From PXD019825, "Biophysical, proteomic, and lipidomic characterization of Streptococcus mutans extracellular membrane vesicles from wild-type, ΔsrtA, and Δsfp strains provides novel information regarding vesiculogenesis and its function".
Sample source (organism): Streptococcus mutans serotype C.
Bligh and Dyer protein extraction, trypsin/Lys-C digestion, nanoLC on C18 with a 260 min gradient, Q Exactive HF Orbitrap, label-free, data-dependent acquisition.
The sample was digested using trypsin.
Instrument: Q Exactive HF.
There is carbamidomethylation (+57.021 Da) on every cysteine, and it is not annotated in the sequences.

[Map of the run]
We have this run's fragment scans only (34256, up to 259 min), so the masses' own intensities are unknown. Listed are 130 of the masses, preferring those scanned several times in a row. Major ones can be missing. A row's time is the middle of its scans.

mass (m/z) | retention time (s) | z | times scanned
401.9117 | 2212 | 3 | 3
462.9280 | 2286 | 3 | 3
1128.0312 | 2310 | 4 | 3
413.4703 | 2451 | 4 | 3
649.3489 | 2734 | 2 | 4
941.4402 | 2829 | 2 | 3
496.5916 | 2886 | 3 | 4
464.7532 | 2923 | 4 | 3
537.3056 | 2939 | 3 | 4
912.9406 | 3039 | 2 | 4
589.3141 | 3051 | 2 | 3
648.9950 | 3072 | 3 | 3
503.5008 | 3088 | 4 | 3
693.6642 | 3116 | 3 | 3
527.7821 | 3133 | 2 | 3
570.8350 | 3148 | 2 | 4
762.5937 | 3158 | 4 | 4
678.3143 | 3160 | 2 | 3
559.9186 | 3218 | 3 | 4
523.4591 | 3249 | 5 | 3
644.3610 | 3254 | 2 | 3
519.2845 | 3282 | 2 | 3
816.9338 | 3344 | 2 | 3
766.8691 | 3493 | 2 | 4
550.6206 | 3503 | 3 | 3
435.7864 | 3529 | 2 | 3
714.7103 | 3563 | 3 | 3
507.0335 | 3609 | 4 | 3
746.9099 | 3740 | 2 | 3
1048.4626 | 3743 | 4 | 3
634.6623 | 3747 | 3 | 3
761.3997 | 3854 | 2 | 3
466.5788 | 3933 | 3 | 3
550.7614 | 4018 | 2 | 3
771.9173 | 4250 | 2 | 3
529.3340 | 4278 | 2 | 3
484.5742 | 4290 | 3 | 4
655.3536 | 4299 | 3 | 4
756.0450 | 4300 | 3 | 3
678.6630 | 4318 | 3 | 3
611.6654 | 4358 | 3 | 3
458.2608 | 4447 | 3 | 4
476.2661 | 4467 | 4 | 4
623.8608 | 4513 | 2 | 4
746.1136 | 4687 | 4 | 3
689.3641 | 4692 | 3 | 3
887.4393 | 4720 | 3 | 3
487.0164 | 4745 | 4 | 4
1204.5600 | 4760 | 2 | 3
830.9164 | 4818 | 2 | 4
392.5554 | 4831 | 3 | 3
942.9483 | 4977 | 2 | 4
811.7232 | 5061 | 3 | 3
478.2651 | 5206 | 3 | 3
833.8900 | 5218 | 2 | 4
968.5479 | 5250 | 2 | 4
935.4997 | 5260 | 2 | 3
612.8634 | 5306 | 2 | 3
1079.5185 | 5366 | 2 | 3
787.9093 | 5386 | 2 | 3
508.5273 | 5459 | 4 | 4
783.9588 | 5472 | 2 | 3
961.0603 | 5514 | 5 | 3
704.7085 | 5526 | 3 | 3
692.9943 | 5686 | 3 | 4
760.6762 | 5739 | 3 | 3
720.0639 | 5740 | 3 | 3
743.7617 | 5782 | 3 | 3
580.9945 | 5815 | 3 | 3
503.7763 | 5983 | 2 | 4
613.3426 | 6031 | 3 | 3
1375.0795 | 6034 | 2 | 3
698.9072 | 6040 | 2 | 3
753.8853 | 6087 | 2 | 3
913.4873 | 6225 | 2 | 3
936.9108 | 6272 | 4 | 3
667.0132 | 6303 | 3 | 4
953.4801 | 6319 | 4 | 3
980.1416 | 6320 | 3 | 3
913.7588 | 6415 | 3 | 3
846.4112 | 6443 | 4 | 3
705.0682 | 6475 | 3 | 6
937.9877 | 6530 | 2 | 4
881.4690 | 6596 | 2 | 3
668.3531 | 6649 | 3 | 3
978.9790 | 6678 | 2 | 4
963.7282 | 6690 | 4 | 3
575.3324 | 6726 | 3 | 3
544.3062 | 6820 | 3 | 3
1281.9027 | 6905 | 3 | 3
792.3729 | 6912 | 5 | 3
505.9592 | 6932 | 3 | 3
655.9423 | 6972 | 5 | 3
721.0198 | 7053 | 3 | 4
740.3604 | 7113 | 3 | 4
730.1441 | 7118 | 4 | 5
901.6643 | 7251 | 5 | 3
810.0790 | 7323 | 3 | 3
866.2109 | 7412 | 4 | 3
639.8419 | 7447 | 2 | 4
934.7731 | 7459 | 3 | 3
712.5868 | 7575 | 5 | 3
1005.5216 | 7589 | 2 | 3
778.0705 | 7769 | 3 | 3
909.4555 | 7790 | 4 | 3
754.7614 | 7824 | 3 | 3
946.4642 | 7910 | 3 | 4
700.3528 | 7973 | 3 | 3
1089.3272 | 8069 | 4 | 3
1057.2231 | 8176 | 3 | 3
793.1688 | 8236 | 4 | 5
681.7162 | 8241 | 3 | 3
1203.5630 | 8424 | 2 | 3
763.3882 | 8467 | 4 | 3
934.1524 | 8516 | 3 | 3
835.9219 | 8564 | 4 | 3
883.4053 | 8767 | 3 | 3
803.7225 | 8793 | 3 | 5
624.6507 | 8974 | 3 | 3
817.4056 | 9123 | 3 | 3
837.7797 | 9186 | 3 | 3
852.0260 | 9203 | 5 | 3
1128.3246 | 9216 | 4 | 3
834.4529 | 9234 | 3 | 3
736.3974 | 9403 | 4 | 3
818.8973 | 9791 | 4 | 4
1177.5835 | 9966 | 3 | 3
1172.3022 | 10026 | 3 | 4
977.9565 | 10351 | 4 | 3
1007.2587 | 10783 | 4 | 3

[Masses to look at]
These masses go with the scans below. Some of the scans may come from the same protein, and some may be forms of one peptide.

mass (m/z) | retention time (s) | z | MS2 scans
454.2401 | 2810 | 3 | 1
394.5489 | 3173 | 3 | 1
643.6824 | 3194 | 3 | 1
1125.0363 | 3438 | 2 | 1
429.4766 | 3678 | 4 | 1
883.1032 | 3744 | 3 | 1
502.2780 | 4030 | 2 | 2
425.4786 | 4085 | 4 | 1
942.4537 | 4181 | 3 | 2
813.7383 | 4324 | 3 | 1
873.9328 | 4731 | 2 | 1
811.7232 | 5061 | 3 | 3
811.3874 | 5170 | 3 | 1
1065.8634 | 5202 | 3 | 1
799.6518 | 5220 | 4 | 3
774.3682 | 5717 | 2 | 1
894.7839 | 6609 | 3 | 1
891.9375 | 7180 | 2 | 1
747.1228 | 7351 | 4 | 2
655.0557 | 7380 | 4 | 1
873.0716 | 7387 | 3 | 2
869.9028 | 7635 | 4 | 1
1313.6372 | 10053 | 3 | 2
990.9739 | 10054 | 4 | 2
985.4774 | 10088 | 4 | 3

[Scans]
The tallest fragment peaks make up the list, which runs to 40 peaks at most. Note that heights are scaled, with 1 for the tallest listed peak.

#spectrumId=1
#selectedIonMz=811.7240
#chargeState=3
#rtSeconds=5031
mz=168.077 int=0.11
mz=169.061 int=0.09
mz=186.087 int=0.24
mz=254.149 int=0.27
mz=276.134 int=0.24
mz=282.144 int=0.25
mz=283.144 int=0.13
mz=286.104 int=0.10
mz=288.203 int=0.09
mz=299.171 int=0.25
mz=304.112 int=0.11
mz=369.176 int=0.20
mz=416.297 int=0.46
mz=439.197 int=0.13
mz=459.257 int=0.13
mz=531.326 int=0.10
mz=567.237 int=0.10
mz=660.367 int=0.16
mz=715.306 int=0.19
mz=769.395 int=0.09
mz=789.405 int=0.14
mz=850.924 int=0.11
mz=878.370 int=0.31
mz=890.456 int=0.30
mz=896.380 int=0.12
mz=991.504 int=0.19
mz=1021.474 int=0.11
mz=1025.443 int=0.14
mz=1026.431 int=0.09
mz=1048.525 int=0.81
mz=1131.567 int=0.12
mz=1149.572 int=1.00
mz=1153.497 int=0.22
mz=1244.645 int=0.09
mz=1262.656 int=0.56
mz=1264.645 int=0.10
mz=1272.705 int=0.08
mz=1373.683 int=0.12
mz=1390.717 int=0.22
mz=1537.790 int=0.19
Peptide call: QGISSEMYFQLTGTTEEDLRK, probability 99%
Source protein: Trigger factor (tig, Q8CWZ6)
Matched peaks:
ion	m/z
b2-18	168.08
b2-17	169.06
b2	186.09
int(FQ)	276.13
b3-17	282.14
int(SSE-18)	286.10
b3	299.17
int(SSE)	304.11
b4-17	369.18
y3	416.30
int(YFQ)	439.20
y4	531.33
y5	660.37
b7-18	715.31
y13(2+)	769.40
y6	789.41
y14(2+)	850.92
b8-18	878.37
y7	890.46
b8	896.38
y8	991.50
b9-18	1025.44
b9-17	1026.43
y9	1048.53
y10-18	1131.57
y10	1149.57
b10-18	1153.50
y11-18	1244.65
y11	1262.66
y12-17	1373.68
y12	1390.72
y13	1537.79

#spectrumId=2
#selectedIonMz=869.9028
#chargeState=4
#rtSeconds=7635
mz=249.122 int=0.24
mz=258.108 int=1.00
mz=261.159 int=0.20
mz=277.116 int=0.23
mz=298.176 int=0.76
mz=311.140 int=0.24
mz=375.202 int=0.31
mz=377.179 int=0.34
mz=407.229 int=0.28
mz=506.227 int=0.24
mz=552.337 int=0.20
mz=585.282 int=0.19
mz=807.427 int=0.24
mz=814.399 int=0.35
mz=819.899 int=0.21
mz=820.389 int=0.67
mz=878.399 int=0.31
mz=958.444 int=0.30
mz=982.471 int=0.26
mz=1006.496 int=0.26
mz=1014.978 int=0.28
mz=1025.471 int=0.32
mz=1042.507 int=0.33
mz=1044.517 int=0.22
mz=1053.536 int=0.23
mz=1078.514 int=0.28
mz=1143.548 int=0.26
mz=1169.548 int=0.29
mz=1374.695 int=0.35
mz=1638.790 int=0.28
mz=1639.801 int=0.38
Peptide call: AEGFEATDEEIEKEISDLATEYKM[Oxidation]EAEQVR, probability 60%; alternatively something unlisted, probability 40%
Source protein: Trigger factor (tig, Q8CWZ6), if the peptide is right
Matched peaks:
ion	m/z
b3	258.11
y9(2+)	585.28
y7-64	814.40
y7	878.40
y8	1006.50
y18(2+)	1078.51
y9	1169.55

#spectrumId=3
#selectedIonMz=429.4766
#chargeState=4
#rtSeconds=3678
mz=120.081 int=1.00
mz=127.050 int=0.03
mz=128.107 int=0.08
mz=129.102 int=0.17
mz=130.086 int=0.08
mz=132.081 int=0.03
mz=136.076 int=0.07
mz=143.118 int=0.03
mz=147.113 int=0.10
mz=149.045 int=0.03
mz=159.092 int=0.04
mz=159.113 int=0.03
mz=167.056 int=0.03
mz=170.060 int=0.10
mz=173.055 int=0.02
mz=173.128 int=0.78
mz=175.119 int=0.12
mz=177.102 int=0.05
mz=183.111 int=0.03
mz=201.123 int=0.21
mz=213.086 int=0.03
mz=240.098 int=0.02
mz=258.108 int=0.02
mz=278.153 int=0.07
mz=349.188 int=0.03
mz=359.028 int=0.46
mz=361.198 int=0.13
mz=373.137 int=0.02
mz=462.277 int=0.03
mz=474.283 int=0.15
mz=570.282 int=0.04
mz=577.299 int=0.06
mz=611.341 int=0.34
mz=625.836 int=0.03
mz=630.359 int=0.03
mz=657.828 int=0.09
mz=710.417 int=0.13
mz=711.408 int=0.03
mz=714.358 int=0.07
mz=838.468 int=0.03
Peptide call: SLLSPDM[Oxidation]LKHDIAMK, probability 99%
Source protein: Trigger factor (tig, Q8CWZ6)
Matched peaks:
ion	m/z
y1-18	129.10
y1-17	130.09
y1	147.11
a2	173.13
b2-18	183.11
b2	201.12
y2	278.15
y3	349.19
y4	462.28
y5	577.30
y11(2+)	657.83
y6	714.36

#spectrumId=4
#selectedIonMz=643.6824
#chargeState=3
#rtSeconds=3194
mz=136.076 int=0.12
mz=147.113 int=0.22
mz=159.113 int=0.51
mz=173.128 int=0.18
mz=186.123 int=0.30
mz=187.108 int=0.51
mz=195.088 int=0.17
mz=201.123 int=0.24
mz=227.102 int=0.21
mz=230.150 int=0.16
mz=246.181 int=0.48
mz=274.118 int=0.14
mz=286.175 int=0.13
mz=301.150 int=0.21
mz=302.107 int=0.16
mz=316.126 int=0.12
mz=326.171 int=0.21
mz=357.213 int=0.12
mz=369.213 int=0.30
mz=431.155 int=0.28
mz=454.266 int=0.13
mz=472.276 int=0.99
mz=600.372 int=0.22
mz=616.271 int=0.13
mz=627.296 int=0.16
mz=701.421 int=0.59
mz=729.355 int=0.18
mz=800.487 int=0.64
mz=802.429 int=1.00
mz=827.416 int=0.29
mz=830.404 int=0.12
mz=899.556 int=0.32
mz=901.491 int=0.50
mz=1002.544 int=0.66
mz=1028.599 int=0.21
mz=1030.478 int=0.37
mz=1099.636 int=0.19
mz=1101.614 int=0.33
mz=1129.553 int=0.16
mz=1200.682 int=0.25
Peptide call: GKDWEITAEVVTKPEVK, probability 99%
Source protein: Trigger factor (tig, Q8CWZ6)
Matched peaks:
ion	m/z
y1	147.11
int(VT-28)	173.13
b2	186.12
int(VT)	201.12
int(PE)	227.10
int(TK)	230.15
y2	246.18
b3	301.15
int(WE)	316.13
int(PEV)	326.17
y3-18	357.21
int(DWE)	431.16
y4-18	454.27
y4	472.28
y5	600.37
b5	616.27
y6	701.42
b6	729.36
y7	800.49
b7	830.40
y8	899.56
y9	1028.60
b9	1030.48
y10	1099.64
b10	1129.55
y11	1200.68
Likely also present: SVVTVGEEIQVK/2 at m/z 644.36, with b2 187.11, b3 286.18, y7 802.43, y9 1002.54, y10 1101.61

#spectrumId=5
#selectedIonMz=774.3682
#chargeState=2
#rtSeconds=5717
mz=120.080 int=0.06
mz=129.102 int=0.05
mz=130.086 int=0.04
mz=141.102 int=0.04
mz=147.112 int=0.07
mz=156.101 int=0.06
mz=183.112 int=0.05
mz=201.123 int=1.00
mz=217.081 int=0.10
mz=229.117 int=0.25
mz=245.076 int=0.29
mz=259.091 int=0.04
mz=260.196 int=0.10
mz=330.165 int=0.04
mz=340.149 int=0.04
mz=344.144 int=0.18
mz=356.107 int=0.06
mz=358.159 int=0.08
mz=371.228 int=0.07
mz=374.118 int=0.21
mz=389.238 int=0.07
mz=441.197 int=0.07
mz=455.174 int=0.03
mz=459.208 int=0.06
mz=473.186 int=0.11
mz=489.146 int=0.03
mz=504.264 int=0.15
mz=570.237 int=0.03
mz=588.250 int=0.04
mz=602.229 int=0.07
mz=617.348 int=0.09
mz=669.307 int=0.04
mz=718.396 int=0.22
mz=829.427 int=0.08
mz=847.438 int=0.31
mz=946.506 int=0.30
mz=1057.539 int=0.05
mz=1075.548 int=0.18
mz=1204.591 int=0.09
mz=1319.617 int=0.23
Peptide call: DIDEEVETLDELK, probability 99%
Source protein: Trigger factor (tig, Q8CWZ6)
Matched peaks:
ion	m/z
y1-18	129.10
y1-17	130.09
y1	147.11
a2	201.12
int(DE-28)	217.08
b2	229.12
int(DE)	245.08
int(EE)	259.09
y2	260.20
int(VET)	330.17
int(IDE-18)	340.15
b3	344.14
int(DEE-18)	356.11
int(IDE)	358.16
y3-18	371.23
int(DEE)	374.12
y3	389.24
b4-18	455.17
int(EVET)	459.21
b4	473.19
y4	504.26
b5	602.23
y5	617.35
y6	718.40
y7-18	829.43
y7	847.44
y8	946.51
y9-18	1057.54
y9	1075.55
y10	1204.59
y11	1319.62

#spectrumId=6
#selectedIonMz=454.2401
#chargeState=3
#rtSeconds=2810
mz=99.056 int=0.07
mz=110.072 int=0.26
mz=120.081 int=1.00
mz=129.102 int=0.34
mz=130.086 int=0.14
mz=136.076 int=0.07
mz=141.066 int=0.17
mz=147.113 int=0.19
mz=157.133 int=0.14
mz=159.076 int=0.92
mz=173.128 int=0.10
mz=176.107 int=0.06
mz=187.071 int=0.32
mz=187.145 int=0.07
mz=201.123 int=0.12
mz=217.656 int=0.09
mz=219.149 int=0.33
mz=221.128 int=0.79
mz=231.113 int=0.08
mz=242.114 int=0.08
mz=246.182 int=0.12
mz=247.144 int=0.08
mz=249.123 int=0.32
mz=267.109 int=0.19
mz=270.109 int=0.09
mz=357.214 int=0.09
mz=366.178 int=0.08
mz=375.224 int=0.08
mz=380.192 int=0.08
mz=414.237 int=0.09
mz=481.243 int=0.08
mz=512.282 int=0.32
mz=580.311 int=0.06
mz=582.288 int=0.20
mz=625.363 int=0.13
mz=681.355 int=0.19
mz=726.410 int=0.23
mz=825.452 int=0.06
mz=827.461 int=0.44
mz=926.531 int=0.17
Peptide call: DATFVTTIHEVK, probability 99%
Source protein: Trigger factor (tig, Q8CWZ6)
Matched peaks:
ion	m/z
H immonium	110.07
F immonium	120.08
y1-18	129.10
y1-17	130.09
y1	147.11
a2	159.08
int(VT-28)	173.13
b2	187.07
int(VT)	201.12
int(FV-28)	219.15
int(TF-28)	221.13
int(TF-18)	231.11
y2	246.18
int(FV)	247.14
int(TF)	249.12
int(HE)	267.11
b3-18	270.11
y3-18	357.21
int(HEV)	366.18
y3	375.22
int(IHE)	380.19
y7(2+)	414.24
int(TIHE)	481.24
y4	512.28
y5	625.36
y6	726.41
y7	827.46
y8	926.53

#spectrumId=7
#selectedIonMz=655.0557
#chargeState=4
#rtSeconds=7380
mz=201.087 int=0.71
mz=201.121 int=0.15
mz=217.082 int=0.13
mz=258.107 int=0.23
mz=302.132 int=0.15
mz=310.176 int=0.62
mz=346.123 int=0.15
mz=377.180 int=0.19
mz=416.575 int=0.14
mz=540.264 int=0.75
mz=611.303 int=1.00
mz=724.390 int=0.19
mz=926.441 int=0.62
Peptide call: AEGFEATDEEIEKEISDLATEYK, probability 90%
Source protein: Trigger factor (tig, Q8CWZ6)
Matched peaks:
ion	m/z
b2	201.09
int(IS)	201.12
int(TD)	217.08
b3	258.11
int(EAT)	302.13
y2	310.18
int(TDE)	346.12
y4	540.26
y5	611.30
y6	724.39
y8	926.44

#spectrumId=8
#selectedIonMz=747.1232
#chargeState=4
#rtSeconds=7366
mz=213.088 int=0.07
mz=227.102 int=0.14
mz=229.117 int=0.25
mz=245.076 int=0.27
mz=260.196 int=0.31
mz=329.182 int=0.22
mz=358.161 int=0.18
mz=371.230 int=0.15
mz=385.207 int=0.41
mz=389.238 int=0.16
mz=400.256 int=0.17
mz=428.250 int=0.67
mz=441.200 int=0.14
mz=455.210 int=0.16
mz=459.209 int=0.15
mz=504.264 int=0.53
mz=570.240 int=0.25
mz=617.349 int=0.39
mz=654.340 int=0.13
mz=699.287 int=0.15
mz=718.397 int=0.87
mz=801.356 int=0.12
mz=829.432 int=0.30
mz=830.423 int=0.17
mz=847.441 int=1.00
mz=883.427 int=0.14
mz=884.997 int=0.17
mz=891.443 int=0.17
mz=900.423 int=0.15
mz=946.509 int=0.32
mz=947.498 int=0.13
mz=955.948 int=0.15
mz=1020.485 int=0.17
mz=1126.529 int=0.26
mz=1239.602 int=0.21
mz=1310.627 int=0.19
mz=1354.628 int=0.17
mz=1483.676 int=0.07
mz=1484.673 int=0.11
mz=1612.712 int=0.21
Compared with scan 5, this peptide measures about 1437.74 Da heavier. Shared peaks include scan 5's y2, y3, y4, y5, y6, y7 and y8.
Peptide call: AKEVPELDDELAKDIDEEVETLDELK, probability 99%
Source protein: Trigger factor (tig, Q8CWZ6)
Matched peaks:
ion	m/z
int(PE)	227.10
int(EV)	229.12
int(DE)	245.08
y2	260.20
b3	329.18
int(ELD)	358.16
y3-18	371.23
y3	389.24
a4	400.26
b4	428.25
int(EVPE)	455.21
int(EVET)	459.21
y4	504.26
int(PELDD)	570.24
y5	617.35
b6	654.34
y6	718.40
y7-18	829.43
y7	847.44
b16(2+)	891.44
y8	946.51
b18(2+)	1020.49
b10	1126.53
b11	1239.60
b24-18(2+)	1354.63

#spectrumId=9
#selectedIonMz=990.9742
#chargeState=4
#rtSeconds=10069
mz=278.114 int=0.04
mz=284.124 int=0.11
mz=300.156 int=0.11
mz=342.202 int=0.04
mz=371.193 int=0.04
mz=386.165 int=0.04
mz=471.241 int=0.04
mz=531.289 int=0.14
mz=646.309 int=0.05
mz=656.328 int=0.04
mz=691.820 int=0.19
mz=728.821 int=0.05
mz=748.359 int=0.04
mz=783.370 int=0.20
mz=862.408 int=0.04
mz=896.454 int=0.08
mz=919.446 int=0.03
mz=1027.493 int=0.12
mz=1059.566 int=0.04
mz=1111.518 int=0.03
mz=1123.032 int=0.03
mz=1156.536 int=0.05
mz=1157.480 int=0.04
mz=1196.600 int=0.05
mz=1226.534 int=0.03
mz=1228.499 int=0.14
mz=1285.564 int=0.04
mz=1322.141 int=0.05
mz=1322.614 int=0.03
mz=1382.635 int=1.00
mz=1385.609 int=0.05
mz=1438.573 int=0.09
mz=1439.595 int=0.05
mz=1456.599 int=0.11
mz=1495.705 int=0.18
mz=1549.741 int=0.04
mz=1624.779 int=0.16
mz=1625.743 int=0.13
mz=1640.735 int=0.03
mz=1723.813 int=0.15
Peptide call: ETAYNDAVEAAAIDLAVANAEIVELPEEMIHDEVQR, carrying a sodium ion in place of a proton (+21.982 Da) at an undetermined site, probability 40%; alternatively something unlisted, probability 60%
Source protein: Trigger factor (tig, Q8CWZ6), if the peptide is right
Matched peaks:
ion	m/z
int(YN)	278.11
b3-18	284.12
int(AVE)	300.16
int(IDL)	342.20
int(AVEA)	371.19
int(ANAE)	386.17
int(EIVE)	471.24
y4	531.29
y5	646.31
y11(2+)	691.82
y12(2+)	748.36
y6	783.37
y14(2+)	862.41
y7	896.45
y8	1027.49
y19(2+)	1111.52
y9	1156.54
b11	1157.48
y21(2+)	1196.60
b12	1228.50
y10	1285.56
y11	1382.64
b14-17	1439.60
b14	1456.60
y12	1495.71
y13	1624.78
b16	1640.74
y14	1723.81

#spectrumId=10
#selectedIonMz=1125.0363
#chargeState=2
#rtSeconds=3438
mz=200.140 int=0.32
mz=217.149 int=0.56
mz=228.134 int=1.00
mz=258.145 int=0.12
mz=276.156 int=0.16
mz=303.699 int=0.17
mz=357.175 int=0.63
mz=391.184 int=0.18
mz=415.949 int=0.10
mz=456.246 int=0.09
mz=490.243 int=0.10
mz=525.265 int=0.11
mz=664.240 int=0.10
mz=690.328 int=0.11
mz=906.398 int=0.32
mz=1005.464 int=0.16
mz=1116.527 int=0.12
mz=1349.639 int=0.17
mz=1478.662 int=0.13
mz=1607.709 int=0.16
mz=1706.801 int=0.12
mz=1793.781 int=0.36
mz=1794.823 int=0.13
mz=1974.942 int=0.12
Peptide call: NLEVSVEESKEVTDAEVDEK, probability 99%
Source protein: Trigger factor (tig, Q8CWZ6)
Matched peaks:
ion	m/z
a2	200.14
b2	228.13
y2-18	258.15
y2	276.16
b3	357.18
y3	391.18
b4	456.25
y4	490.24
b5-18	525.27
y6	690.33
y8	906.40
y9	1005.46
prec-17(2+)	1116.53
y12	1349.64
y13	1478.66
y14	1607.71
y15	1706.80

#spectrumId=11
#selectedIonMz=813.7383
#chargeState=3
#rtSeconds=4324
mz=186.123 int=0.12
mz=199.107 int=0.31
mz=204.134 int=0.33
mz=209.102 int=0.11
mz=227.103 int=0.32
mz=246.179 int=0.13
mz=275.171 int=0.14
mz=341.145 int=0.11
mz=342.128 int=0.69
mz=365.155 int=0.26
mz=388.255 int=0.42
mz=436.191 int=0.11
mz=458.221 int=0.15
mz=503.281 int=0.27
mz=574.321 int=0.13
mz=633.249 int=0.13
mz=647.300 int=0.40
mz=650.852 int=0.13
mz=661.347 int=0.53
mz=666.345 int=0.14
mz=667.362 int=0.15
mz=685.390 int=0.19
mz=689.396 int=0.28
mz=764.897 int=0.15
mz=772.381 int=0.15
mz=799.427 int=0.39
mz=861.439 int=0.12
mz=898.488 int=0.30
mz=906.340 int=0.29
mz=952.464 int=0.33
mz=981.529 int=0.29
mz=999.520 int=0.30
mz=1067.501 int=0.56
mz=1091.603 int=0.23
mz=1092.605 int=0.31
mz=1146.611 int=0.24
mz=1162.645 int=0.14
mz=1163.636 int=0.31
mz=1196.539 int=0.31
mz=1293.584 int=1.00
Peptide call: AGETVKVNVTFPEDYQSADLAGK, probability 99%
Source protein: Trigger factor (tig, Q8CWZ6)
Matched peaks:
ion	m/z
y2-18	186.12
int(PE-28)	199.11
y2	204.13
int(PE)	227.10
y3	275.17
b4-18	341.15
int(PED)	342.13
y4	388.26
b5	458.22
y5	503.28
y6	574.32
int(PEDYQ)	633.25
y12(2+)	647.30
y7	661.35
b7	685.39
y8-17	772.38
b8	799.43
b9	898.49
y9	952.46
b10-18	981.53
y10	1067.50
b11	1146.61
y11	1196.54
y12	1293.58

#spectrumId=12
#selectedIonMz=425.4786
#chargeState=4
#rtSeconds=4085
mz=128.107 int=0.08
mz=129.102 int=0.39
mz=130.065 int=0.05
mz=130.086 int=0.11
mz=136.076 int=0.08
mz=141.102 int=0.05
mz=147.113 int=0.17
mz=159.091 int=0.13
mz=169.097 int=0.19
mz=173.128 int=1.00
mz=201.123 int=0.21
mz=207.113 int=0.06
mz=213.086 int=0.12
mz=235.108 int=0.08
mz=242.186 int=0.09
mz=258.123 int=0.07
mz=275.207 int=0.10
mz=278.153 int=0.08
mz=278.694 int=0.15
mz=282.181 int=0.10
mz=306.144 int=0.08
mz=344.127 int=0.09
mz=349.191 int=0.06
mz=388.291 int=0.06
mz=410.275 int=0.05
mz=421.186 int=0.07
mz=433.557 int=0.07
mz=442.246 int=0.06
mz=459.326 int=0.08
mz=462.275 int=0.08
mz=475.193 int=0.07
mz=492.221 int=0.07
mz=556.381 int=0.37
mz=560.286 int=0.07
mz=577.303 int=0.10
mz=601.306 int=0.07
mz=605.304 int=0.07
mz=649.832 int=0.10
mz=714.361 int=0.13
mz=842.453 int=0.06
Relative to scan 3, this peptide measures about 15.99 Da lighter. The peaks in common include that scan's b2, y1, y2, y3, y4, y5 and y6. Moved by the same mass, divided by the ion's charge: that scan's y11(2+) to 649.83.
Peptide call: SLLSPDMLKHDIAMK, probability 99%
Source protein: Trigger factor (tig, Q8CWZ6)
Matched peaks:
ion	m/z
y1-18	129.10
y1-17	130.09
y1	147.11
a2	173.13
b2	201.12
int(PD)	213.09
int(LK)	242.19
y2	278.15
int(PDM)	344.13
y3	349.19
y11(3+)	433.56
y4	462.28
y5	577.30
y10(2+)	601.31
y11(2+)	649.83
y6	714.36
y7	842.45

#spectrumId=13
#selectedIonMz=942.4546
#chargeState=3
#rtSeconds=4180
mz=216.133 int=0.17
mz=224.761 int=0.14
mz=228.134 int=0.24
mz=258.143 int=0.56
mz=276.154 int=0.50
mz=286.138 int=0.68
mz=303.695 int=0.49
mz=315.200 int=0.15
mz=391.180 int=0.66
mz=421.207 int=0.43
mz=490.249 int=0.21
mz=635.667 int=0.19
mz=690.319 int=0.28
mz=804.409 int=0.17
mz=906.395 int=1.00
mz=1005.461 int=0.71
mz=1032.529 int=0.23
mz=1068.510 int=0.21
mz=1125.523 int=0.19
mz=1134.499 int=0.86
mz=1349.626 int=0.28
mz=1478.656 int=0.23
Relative to scan 10, this peptide measures about 576.28 Da heavier. Shared peaks include scan 10's y2, y3, y4, y6, y8, y9, y12 and y13. Moved by the same mass: scan 10's b2 to 804.41 (b7 here), b4 to 1032.53 (b9 here).
Peptide call: LGDYKNLEVSVEESKEVTDAEVDEK, probability 90%
Source protein: Trigger factor (tig, Q8CWZ6)
Matched peaks:
ion	m/z
int(SK)	216.13
int(NL)	228.13
a3	258.14
y2	276.15
b3	286.14
y3	391.18
y4	490.25
y6	690.32
b7	804.41
y8	906.40
y9	1005.46
b9	1032.53
b19(2+)	1068.51
y10	1134.50
y12	1349.63
y13	1478.66

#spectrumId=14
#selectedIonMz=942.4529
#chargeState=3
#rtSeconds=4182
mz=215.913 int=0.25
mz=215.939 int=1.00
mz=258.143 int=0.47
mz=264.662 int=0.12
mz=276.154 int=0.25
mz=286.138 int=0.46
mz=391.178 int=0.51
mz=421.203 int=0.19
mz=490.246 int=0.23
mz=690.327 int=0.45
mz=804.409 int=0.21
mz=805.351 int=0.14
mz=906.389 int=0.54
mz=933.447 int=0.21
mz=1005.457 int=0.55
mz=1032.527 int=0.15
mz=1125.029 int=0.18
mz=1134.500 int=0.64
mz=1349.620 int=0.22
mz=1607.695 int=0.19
Same precursor as scan 13 and at about the same time. The peaks in common include scan 13's y2, y3, y4, y6, y8, y9, y10 and y12.
Peptide call: LGDYKNLEVSVEESKEVTDAEVDEK, probability 99%
Source protein: Trigger factor (tig, Q8CWZ6)
Matched peaks:
ion	m/z
a3	258.14
y2	276.15
b3	286.14
y3	391.18
y4	490.25
y6	690.33
b7	804.41
y7	805.35
y8	906.39
b8	933.45
y9	1005.46
b9	1032.53
y20(2+)	1125.03
y10	1134.50
y12	1349.62
y14	1607.70

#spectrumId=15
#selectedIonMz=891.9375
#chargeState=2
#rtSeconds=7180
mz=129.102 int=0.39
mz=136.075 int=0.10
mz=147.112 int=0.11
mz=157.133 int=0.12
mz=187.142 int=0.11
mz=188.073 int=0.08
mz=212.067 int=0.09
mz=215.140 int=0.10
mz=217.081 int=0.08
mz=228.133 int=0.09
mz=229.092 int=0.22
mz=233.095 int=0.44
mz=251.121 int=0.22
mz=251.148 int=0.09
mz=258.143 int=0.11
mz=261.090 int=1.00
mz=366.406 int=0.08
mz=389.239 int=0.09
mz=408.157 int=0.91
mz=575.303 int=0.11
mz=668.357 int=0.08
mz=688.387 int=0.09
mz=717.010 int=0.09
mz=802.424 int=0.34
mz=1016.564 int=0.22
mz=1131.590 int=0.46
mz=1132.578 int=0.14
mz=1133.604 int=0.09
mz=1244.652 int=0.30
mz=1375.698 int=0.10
Peptide call: MEFMLDTLNLADIEK, probability 99%
Source protein: Fructose-6-phosphate aldolase (IGS65_005455, A0AAX1JZT7)
Matched peaks:
ion	m/z
y1-18	129.10
y1	147.11
int(TL-28)	187.14
int(TL)	215.14
int(DT)	217.08
int(LN)	228.13
a2	233.10
y2-18	258.14
b2	261.09
y3	389.24
b3	408.16
y5	575.30
y6	688.39
y7	802.42
y9	1016.56
y10	1131.59
y12	1375.70

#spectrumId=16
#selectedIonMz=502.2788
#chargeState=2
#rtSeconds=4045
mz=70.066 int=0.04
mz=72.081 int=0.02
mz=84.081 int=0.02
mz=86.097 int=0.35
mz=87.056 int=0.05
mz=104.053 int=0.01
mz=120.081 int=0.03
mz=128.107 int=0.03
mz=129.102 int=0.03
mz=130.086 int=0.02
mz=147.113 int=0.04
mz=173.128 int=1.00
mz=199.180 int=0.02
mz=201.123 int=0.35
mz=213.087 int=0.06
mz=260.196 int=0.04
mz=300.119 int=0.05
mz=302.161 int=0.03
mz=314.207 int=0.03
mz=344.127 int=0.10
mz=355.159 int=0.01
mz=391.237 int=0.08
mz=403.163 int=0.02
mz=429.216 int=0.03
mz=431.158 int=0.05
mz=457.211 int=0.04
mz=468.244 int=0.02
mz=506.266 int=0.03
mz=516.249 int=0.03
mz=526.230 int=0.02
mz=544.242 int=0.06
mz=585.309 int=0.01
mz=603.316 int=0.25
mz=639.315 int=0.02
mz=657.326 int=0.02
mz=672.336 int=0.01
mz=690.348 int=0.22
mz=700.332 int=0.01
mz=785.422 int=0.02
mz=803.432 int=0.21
Compared with scan 12, the neutral mass is about 695.34 Da lighter. Recurring here: scan 12's b2 and y1. Shifted by that mass, divided by the ion's charge: scan 12's y11(2+) to 302.16 (y5(2+) here).
Peptide call: SLLSPDMLK, probability 99%
Source protein: Trigger factor (tig, Q8CWZ6)
Matched peaks:
ion	m/z
P immonium	70.07
K-17 immonium	84.08
L/I immonium	86.10
M immonium	104.05
y1-18	129.10
y1-17	130.09
y1	147.11
a2	173.13
b2	201.12
int(PD)	213.09
y2	260.20
int(SPD)	300.12
y5(2+)	302.16
b3	314.21
int(PDM)	344.13
y3	391.24
int(SPDM)	431.16
int(PDML)	457.21
y4	506.27
y5-18	585.31
y5	603.32
y6-18	672.34
y6	690.35
y7-18	785.42
y7	803.43

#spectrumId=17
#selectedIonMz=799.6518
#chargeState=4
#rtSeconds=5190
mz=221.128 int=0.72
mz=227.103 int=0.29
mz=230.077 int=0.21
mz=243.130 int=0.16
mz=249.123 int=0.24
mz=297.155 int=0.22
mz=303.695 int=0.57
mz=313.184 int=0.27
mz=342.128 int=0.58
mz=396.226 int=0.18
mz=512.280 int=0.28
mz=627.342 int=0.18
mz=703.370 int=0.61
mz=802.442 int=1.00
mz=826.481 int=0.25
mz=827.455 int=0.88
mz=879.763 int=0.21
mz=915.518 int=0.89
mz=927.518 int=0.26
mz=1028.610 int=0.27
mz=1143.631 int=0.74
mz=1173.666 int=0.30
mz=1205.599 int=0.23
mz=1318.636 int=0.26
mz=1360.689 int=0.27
Peptide call: VNVTFPEDYQSADLAGKDATFVTTIHEVK, probability 60%; alternatively something unlisted, probability 40%
Source protein: Trigger factor (tig, Q8CWZ6), if the peptide is right
Matched peaks:
ion	m/z
b3	313.18
b4-18	396.23
y4	512.28
y7	827.46
y12	1360.69

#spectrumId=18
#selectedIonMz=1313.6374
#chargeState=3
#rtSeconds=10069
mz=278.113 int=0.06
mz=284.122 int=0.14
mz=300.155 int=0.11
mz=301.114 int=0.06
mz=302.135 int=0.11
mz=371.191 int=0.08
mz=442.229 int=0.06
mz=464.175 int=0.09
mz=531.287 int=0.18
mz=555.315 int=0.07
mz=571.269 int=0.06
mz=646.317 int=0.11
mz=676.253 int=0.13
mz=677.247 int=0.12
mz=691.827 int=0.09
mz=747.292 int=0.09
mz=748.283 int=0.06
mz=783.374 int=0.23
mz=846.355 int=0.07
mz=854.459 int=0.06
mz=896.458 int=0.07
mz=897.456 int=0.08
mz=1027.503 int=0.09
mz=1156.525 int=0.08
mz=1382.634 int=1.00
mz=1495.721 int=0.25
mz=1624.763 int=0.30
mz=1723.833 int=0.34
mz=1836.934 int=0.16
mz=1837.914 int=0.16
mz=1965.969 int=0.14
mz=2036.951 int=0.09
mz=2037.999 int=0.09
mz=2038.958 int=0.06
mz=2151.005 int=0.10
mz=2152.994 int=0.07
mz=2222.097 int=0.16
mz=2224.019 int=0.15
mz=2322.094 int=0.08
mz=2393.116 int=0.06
Peptide call: ETAYNDAVEAAAIDLAVANAEIVELPEEMIHDEVQR, probability 90%
Source protein: Trigger factor (tig, Q8CWZ6)
Matched peaks:
ion	m/z
int(YN)	278.11
b3-18	284.12
int(AVE)	300.16
int(NDA)	301.11
b3	302.14
int(AVEA)	371.19
int(AYND)	464.18
y4	531.29
y5	646.32
b6-18	676.25
b6-17	677.25
y11(2+)	691.83
b7-18	747.29
b7-17	748.28
y6	783.37
b8-18	846.36
y7	896.46
y7 13C	897.46
y8	1027.50
y9	1156.53
y11	1382.63
y12	1495.72
y13	1624.76
y14	1723.83
y15	1836.93
y16	1965.97
y18	2151.01
y19	2222.10

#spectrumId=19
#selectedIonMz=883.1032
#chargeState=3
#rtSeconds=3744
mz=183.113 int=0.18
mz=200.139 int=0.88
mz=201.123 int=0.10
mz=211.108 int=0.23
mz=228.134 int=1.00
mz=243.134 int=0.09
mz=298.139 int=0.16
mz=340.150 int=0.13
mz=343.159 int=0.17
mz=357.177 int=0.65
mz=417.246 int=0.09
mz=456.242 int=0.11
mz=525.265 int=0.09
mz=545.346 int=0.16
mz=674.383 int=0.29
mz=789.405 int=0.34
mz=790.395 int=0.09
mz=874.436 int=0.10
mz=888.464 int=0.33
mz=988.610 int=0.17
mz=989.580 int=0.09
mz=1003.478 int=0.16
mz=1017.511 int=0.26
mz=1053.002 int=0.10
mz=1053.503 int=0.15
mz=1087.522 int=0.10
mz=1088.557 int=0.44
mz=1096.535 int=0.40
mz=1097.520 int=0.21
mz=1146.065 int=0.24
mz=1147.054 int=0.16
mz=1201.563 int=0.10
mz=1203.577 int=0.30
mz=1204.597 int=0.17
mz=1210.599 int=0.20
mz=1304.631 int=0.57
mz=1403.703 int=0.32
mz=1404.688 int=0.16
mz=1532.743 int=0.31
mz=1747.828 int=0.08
Relative to scan 10, the neutral mass is about 398.23 Da heavier. The peaks in common include that scan's b2, b3 and b4. Shifted by that mass: that scan's y2 to 674.38 (y5 here), y3 to 789.41 (y6 here), y6 to 1088.56 (y9 here), y8 to 1304.63 (y11 here), y9 to 1403.70 (y12 here).
Peptide call: NLEVSVEESKEVTDAEVDEKIER, probability 99%
Source protein: Trigger factor (tig, Q8CWZ6)
Matched peaks:
ion	m/z
int(VT-18)	183.11
a2	200.14
int(VT)	201.12
b2-17	211.11
b2	228.13
int(LE)	243.13
b3-17	340.15
b3	357.18
y3	417.25
b4	456.24
b5-18	525.27
y4	545.35
y5	674.38
y6	789.41
y15(2+)	874.44
y17(2+)	1003.48
y8	1017.51
y18(2+)	1053.00
y18(2+) 13C	1053.50
y19-18(2+)	1087.52
y9	1088.56
y19(2+)	1096.54
y20(2+)	1146.07
y10	1203.58
y21(2+)	1210.60
y11	1304.63
y12	1403.70
y13	1532.74

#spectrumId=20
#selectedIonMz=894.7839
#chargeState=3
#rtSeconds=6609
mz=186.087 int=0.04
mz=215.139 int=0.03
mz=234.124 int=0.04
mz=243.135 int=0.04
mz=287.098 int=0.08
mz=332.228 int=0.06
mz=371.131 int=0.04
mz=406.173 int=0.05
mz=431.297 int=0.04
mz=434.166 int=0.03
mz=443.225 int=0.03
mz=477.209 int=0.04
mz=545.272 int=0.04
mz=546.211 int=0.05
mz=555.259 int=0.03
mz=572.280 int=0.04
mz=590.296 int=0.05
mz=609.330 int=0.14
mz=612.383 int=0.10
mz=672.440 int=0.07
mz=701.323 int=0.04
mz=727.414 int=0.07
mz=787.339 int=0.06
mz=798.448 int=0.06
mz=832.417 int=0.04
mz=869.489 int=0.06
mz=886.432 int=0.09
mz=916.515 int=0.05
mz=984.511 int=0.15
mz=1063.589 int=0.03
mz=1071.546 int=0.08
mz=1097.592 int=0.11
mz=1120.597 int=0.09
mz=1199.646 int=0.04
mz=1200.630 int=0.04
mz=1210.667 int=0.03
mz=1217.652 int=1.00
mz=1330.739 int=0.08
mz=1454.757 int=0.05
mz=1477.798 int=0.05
Peptide call: GDNFSLELGSGQFIPGFEDQLVGKK, probability 90%
Source protein: Trigger factor (tig, Q8CWZ6)
Matched peaks:
ion	m/z
int(GQ)	186.09
int(LE-28)	215.14
int(LE)	243.14
b3	287.10
y3	332.23
a4	406.17
y4	431.30
b4	434.17
y11(2+)	609.33
y6	672.44
y8	916.52
y9	1063.59
y10	1120.60
y11-18	1199.65
y11-17	1200.63
y11	1217.65
y12	1330.74
y13	1477.80

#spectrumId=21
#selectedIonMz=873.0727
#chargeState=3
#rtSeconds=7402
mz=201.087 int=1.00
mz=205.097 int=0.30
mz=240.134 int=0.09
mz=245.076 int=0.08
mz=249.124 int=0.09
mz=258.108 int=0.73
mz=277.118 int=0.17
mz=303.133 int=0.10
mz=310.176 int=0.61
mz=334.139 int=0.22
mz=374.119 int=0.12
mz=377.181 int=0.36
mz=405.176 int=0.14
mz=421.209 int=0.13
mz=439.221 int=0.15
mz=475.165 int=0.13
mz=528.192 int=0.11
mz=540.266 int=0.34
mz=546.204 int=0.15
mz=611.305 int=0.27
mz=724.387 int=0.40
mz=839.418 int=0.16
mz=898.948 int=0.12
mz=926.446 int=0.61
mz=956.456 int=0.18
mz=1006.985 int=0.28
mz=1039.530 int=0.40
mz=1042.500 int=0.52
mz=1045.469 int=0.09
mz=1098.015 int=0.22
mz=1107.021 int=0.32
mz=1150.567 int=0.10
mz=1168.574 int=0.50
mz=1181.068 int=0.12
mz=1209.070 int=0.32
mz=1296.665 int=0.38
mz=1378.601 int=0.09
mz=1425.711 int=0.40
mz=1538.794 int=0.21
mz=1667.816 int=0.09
The same neutral mass as scan 7, at another charge and at about the same time. The peaks in common include that scan's b2, b3, y2, y4, y5, y6 and y8.
Peptide call: AEGFEATDEEIEKEISDLATEYK, probability 99%
Source protein: Trigger factor (tig, Q8CWZ6)
Matched peaks:
ion	m/z
b2	201.09
int(GF)	205.10
int(DE)	245.08
int(FE-28)	249.12
b3	258.11
int(FE)	277.12
y2	310.18
int(EGF)	334.14
int(DEE)	374.12
a4	377.18
b4	405.18
y3-18	421.21
y3	439.22
int(TDEE)	475.17
y4	540.27
y5	611.31
y6	724.39
y7	839.42
y15(2+)	898.95
y8	926.45
y16(2+)	956.46
y17(2+)	1006.99
y9	1039.53
y18(2+)	1042.50
y19-18(2+)	1098.02
y19(2+)	1107.02
y10-18	1150.57
y10	1168.57
y21(2+)	1209.07
y11	1296.67
y12	1425.71
y13	1538.79

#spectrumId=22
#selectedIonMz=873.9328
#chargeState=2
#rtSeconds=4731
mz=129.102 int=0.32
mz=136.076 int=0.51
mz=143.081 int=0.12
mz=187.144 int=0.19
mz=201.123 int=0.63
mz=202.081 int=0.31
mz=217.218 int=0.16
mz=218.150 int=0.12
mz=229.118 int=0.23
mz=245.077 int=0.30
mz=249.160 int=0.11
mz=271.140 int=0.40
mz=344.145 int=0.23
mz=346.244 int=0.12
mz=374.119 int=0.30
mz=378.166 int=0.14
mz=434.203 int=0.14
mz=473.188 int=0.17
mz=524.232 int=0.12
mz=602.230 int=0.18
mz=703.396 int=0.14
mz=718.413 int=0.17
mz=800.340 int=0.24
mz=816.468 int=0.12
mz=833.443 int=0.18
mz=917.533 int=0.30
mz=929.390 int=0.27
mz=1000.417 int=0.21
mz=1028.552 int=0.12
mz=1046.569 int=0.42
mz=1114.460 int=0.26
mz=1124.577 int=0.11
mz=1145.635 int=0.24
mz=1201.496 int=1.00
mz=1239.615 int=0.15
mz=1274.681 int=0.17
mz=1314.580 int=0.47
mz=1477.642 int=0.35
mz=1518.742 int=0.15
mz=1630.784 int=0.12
Compared with scan 5, the neutral mass is about 199.13 Da heavier. The peaks in common include that scan's b2, b3, b4 and b5. Shifted by that mass: scan 5's y1 to 346.24 (y3 here), y4 to 703.40 (y6 here), y6 to 917.53 (y8 here), y7 to 1046.57 (y9 here), y8 to 1145.64 (y10 here).
Peptide call: DIDEEVETLDELKAK, probability 99%
Source protein: Trigger factor (tig, Q8CWZ6)
Matched peaks:
ion	m/z
y1-18	129.10
a2	201.12
y2	218.15
b2	229.12
b3	344.15
y3	346.24
int(DEE)	374.12
b4	473.19
b5	602.23
y6	703.40
y8	917.53
y9-18	1028.55
y9	1046.57
y10	1145.64
y11	1274.68
y13	1518.74
Likely also present: AAQYISNAEFESMMR/2 at m/z 874.39, with b2 143.08, b3 271.14, b4 434.20, y4 524.23, y6 800.34, y7 929.39, y8 1000.42, y9 1114.46, y10 1201.50, y11 1314.58, y12 1477.64

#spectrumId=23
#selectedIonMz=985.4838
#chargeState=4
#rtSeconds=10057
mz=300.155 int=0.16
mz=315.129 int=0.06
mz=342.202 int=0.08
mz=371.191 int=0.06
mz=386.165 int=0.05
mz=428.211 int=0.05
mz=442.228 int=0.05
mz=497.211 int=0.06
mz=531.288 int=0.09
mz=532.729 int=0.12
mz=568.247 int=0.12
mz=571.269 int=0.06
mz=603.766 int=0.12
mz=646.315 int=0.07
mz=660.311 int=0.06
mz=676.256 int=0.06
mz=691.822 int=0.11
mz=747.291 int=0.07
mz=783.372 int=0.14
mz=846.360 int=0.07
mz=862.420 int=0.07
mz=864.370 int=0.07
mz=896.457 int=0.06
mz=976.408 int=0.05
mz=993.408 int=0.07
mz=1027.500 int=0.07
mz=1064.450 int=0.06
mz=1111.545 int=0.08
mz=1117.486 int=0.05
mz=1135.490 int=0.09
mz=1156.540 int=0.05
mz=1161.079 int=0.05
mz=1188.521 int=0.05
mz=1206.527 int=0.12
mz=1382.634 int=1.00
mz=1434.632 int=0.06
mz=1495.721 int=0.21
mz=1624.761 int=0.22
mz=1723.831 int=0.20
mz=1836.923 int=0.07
The same neutral mass as scan 18, at another charge and at about the same time. The peaks in common include that scan's y8, y9, y11, y11(2+), y12, y13, y14 and y15.
Peptide call: ETAYNDAVEAAAIDLAVANAEIVELPEEMIHDEVQR, probability 99%
Source protein: Trigger factor (tig, Q8CWZ6)
Matched peaks:
ion	m/z
int(AVE)	300.16
int(NAE)	315.13
int(IDL)	342.20
int(AVEA)	371.19
int(ANAE)	386.17
int(NAEI)	428.21
y4	531.29
y5	646.32
b6-18	676.26
y11(2+)	691.82
b7-18	747.29
y6	783.37
b8-18	846.36
y14(2+)	862.42
b8	864.37
y7	896.46
b9	993.41
y8	1027.50
b10	1064.45
y19(2+)	1111.55
b11-18	1117.49
b11	1135.49
y9	1156.54
y20(2+)	1161.08
b12-18	1188.52
b12	1206.53
y11	1382.63
b14	1434.63
y12	1495.72
y13	1624.76
y14	1723.83
y15	1836.92

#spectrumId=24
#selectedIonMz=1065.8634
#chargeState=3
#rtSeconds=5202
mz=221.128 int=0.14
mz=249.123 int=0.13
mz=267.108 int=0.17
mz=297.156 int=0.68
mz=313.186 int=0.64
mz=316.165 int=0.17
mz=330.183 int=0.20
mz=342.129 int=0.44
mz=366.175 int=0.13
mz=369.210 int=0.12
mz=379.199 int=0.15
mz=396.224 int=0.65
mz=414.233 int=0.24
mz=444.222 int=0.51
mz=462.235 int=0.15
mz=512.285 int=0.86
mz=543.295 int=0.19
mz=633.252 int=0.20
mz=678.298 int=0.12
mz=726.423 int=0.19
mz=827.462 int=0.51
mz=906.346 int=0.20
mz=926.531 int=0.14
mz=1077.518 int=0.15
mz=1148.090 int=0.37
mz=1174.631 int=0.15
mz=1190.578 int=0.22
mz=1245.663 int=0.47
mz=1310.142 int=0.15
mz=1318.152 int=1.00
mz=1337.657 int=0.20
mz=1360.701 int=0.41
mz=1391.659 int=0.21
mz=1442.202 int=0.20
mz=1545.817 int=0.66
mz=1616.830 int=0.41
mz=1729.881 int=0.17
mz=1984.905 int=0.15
Relative to scan 6, this peptide measures about 1834.87 Da heavier. Recurring here: scan 6's y4, y6, y7 and y8.
Peptide call: VNVTFPEDYQSADLAGKDATFVTTIHEVK, probability 90%
Source protein: Trigger factor (tig, Q8CWZ6)
Matched peaks:
ion	m/z
int(TF-28)	221.13
int(TF)	249.12
int(HE)	267.11
b3	313.19
int(PED)	342.13
int(HEV)	366.18
b4-18	396.22
b4	414.23
int(NVTF)	462.24
y4	512.29
b5-18	543.30
int(PEDYQ)	633.25
y6	726.42
y7	827.46
y8	926.53
y10	1174.63
y11	1245.66
y24(2+)	1318.15
y12	1360.70
y25(2+)	1391.66
y26(2+)	1442.20
y14	1545.82

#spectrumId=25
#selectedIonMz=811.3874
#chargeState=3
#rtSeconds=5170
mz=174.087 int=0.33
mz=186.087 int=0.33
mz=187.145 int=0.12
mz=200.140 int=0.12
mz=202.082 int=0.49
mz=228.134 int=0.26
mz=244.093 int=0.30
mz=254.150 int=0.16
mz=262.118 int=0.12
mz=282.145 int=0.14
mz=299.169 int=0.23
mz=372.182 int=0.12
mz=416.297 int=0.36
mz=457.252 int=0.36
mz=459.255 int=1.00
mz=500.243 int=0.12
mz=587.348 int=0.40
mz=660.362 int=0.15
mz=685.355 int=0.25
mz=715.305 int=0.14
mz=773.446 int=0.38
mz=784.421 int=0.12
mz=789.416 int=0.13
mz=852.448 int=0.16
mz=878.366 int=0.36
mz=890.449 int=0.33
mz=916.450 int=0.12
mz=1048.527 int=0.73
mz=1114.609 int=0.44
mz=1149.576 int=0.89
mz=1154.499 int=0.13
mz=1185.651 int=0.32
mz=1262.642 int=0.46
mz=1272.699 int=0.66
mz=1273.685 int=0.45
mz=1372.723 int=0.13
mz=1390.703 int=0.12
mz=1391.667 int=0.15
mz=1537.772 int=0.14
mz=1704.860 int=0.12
Relative to scan 1, this peptide measures about 1.01 Da lighter. Shared peaks include that scan's y5, y6, y7, y9, y10, y11, y12 and y13.
Peptide call: [Gln->pyro-Glu]-QGISSEM[Oxidation]YFQLTGTTEEDLRK, probability 90%
Source protein: Trigger factor (tig, Q8CWZ6)
Matched peaks:
ion	m/z
y3-17(2+)	200.14
a3	254.15
b3	282.15
y3	416.30
y5	660.36
y6	789.42
y7	890.45
y9	1048.53
y10	1149.58
y11	1262.64
y12-18	1372.72
y12	1390.70
y13	1537.77

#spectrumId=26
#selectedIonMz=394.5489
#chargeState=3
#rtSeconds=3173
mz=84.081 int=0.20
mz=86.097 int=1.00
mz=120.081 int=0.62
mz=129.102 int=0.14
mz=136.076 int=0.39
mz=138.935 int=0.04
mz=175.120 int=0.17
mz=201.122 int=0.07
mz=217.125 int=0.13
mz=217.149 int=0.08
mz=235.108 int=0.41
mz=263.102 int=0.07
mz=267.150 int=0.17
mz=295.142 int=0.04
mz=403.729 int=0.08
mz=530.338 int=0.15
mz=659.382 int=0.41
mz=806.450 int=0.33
Peptide call: IDFFEQVKR, probability 99%
Source protein: Fructose-6-phosphate aldolase (IGS65_005455, A0AAX1JZT7)
Matched peaks:
ion	m/z
K-17 immonium	84.08
L/I immonium	86.10
F immonium	120.08
y1	175.12
a2	201.12
int(DF-28)	235.11
int(DF)	263.10
int(FF-28)	267.15
int(FF)	295.14
y6(2+)	403.73
y4	530.34
y5	659.38
y6	806.45

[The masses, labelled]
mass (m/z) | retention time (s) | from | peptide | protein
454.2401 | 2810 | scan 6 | DATFVTTIHEVK | tig
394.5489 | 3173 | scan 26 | IDFFEQVKR | Fructose-6-phosphate aldolase (A0AAX1JZT7)
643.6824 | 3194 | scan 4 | GKDWEITAEVVTKPEVK | tig
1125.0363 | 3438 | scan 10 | NLEVSVEESKEVTDAEVDEK | tig
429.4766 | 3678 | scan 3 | SLLSPDM[Oxidation]LKHDIAMK | tig
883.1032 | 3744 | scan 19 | NLEVSVEESKEVTDAEVDEKIER | tig
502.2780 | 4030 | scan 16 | SLLSPDMLK | tig
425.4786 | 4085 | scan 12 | SLLSPDMLKHDIAMK | tig
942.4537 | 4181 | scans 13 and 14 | LGDYKNLEVSVEESKEVTDAEVDEK | tig
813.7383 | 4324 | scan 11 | AGETVKVNVTFPEDYQSADLAGK | tig
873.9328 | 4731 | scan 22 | DIDEEVETLDELKAK | tig
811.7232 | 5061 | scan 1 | QGISSEMYFQLTGTTEEDLRK | tig
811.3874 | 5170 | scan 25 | [Gln->pyro-Glu]-QGISSEM[Oxidation]YFQLTGTTEEDLRK | tig
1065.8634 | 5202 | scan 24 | VNVTFPEDYQSADLAGKDATFVTTIHEVK | tig
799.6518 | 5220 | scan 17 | VNVTFPEDYQSADLAGKDATFVTTIHEVK (uncertain) | tig, if the peptide is right
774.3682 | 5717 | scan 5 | DIDEEVETLDELK | tig
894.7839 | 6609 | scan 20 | GDNFSLELGSGQFIPGFEDQLVGKK | tig
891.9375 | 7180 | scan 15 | MEFMLDTLNLADIEK | Fructose-6-phosphate aldolase (A0AAX1JZT7)
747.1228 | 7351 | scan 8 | AKEVPELDDELAKDIDEEVETLDELK | tig
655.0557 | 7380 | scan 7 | AEGFEATDEEIEKEISDLATEYK | tig
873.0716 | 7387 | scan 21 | AEGFEATDEEIEKEISDLATEYK | tig
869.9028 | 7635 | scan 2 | AEGFEATDEEIEKEISDLATEYKM[Oxidation]EAEQVR (uncertain) | tig, if the peptide is right
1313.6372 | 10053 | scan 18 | ETAYNDAVEAAAIDLAVANAEIVELPEEMIHDEVQR | tig
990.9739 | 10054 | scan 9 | ETAYNDAVEAAAIDLAVANAEIVELPEEMIHDEVQR with a sodium ion in place of a proton (+21.982 Da) (unlocalised) (only a guess) | tig, if the peptide is right
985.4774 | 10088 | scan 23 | ETAYNDAVEAAAIDLAVANAEIVELPEEMIHDEVQR | tig

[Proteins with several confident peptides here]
- Scans 1, 3, 4, 5, 6, 7, 8, 10, 11, 12, 13, 14, 16, 18, 19, 20, 21, 22, 23, 24 and 25: 16 peptides of Trigger factor (tig, Q8CWZ6). These scans cover residues 101-145, 184-271, 281-316, 328-348, 370-392 and 400-414 of its 427 residues. Scans 2, 9 and 17 may belong here too.
- Scans 15 and 26: 2 peptides of Fructose-6-phosphate aldolase (IGS65_005455, A0AAX1JZT7). These scans cover residues 1-15 and 38-46 of its 222 residues.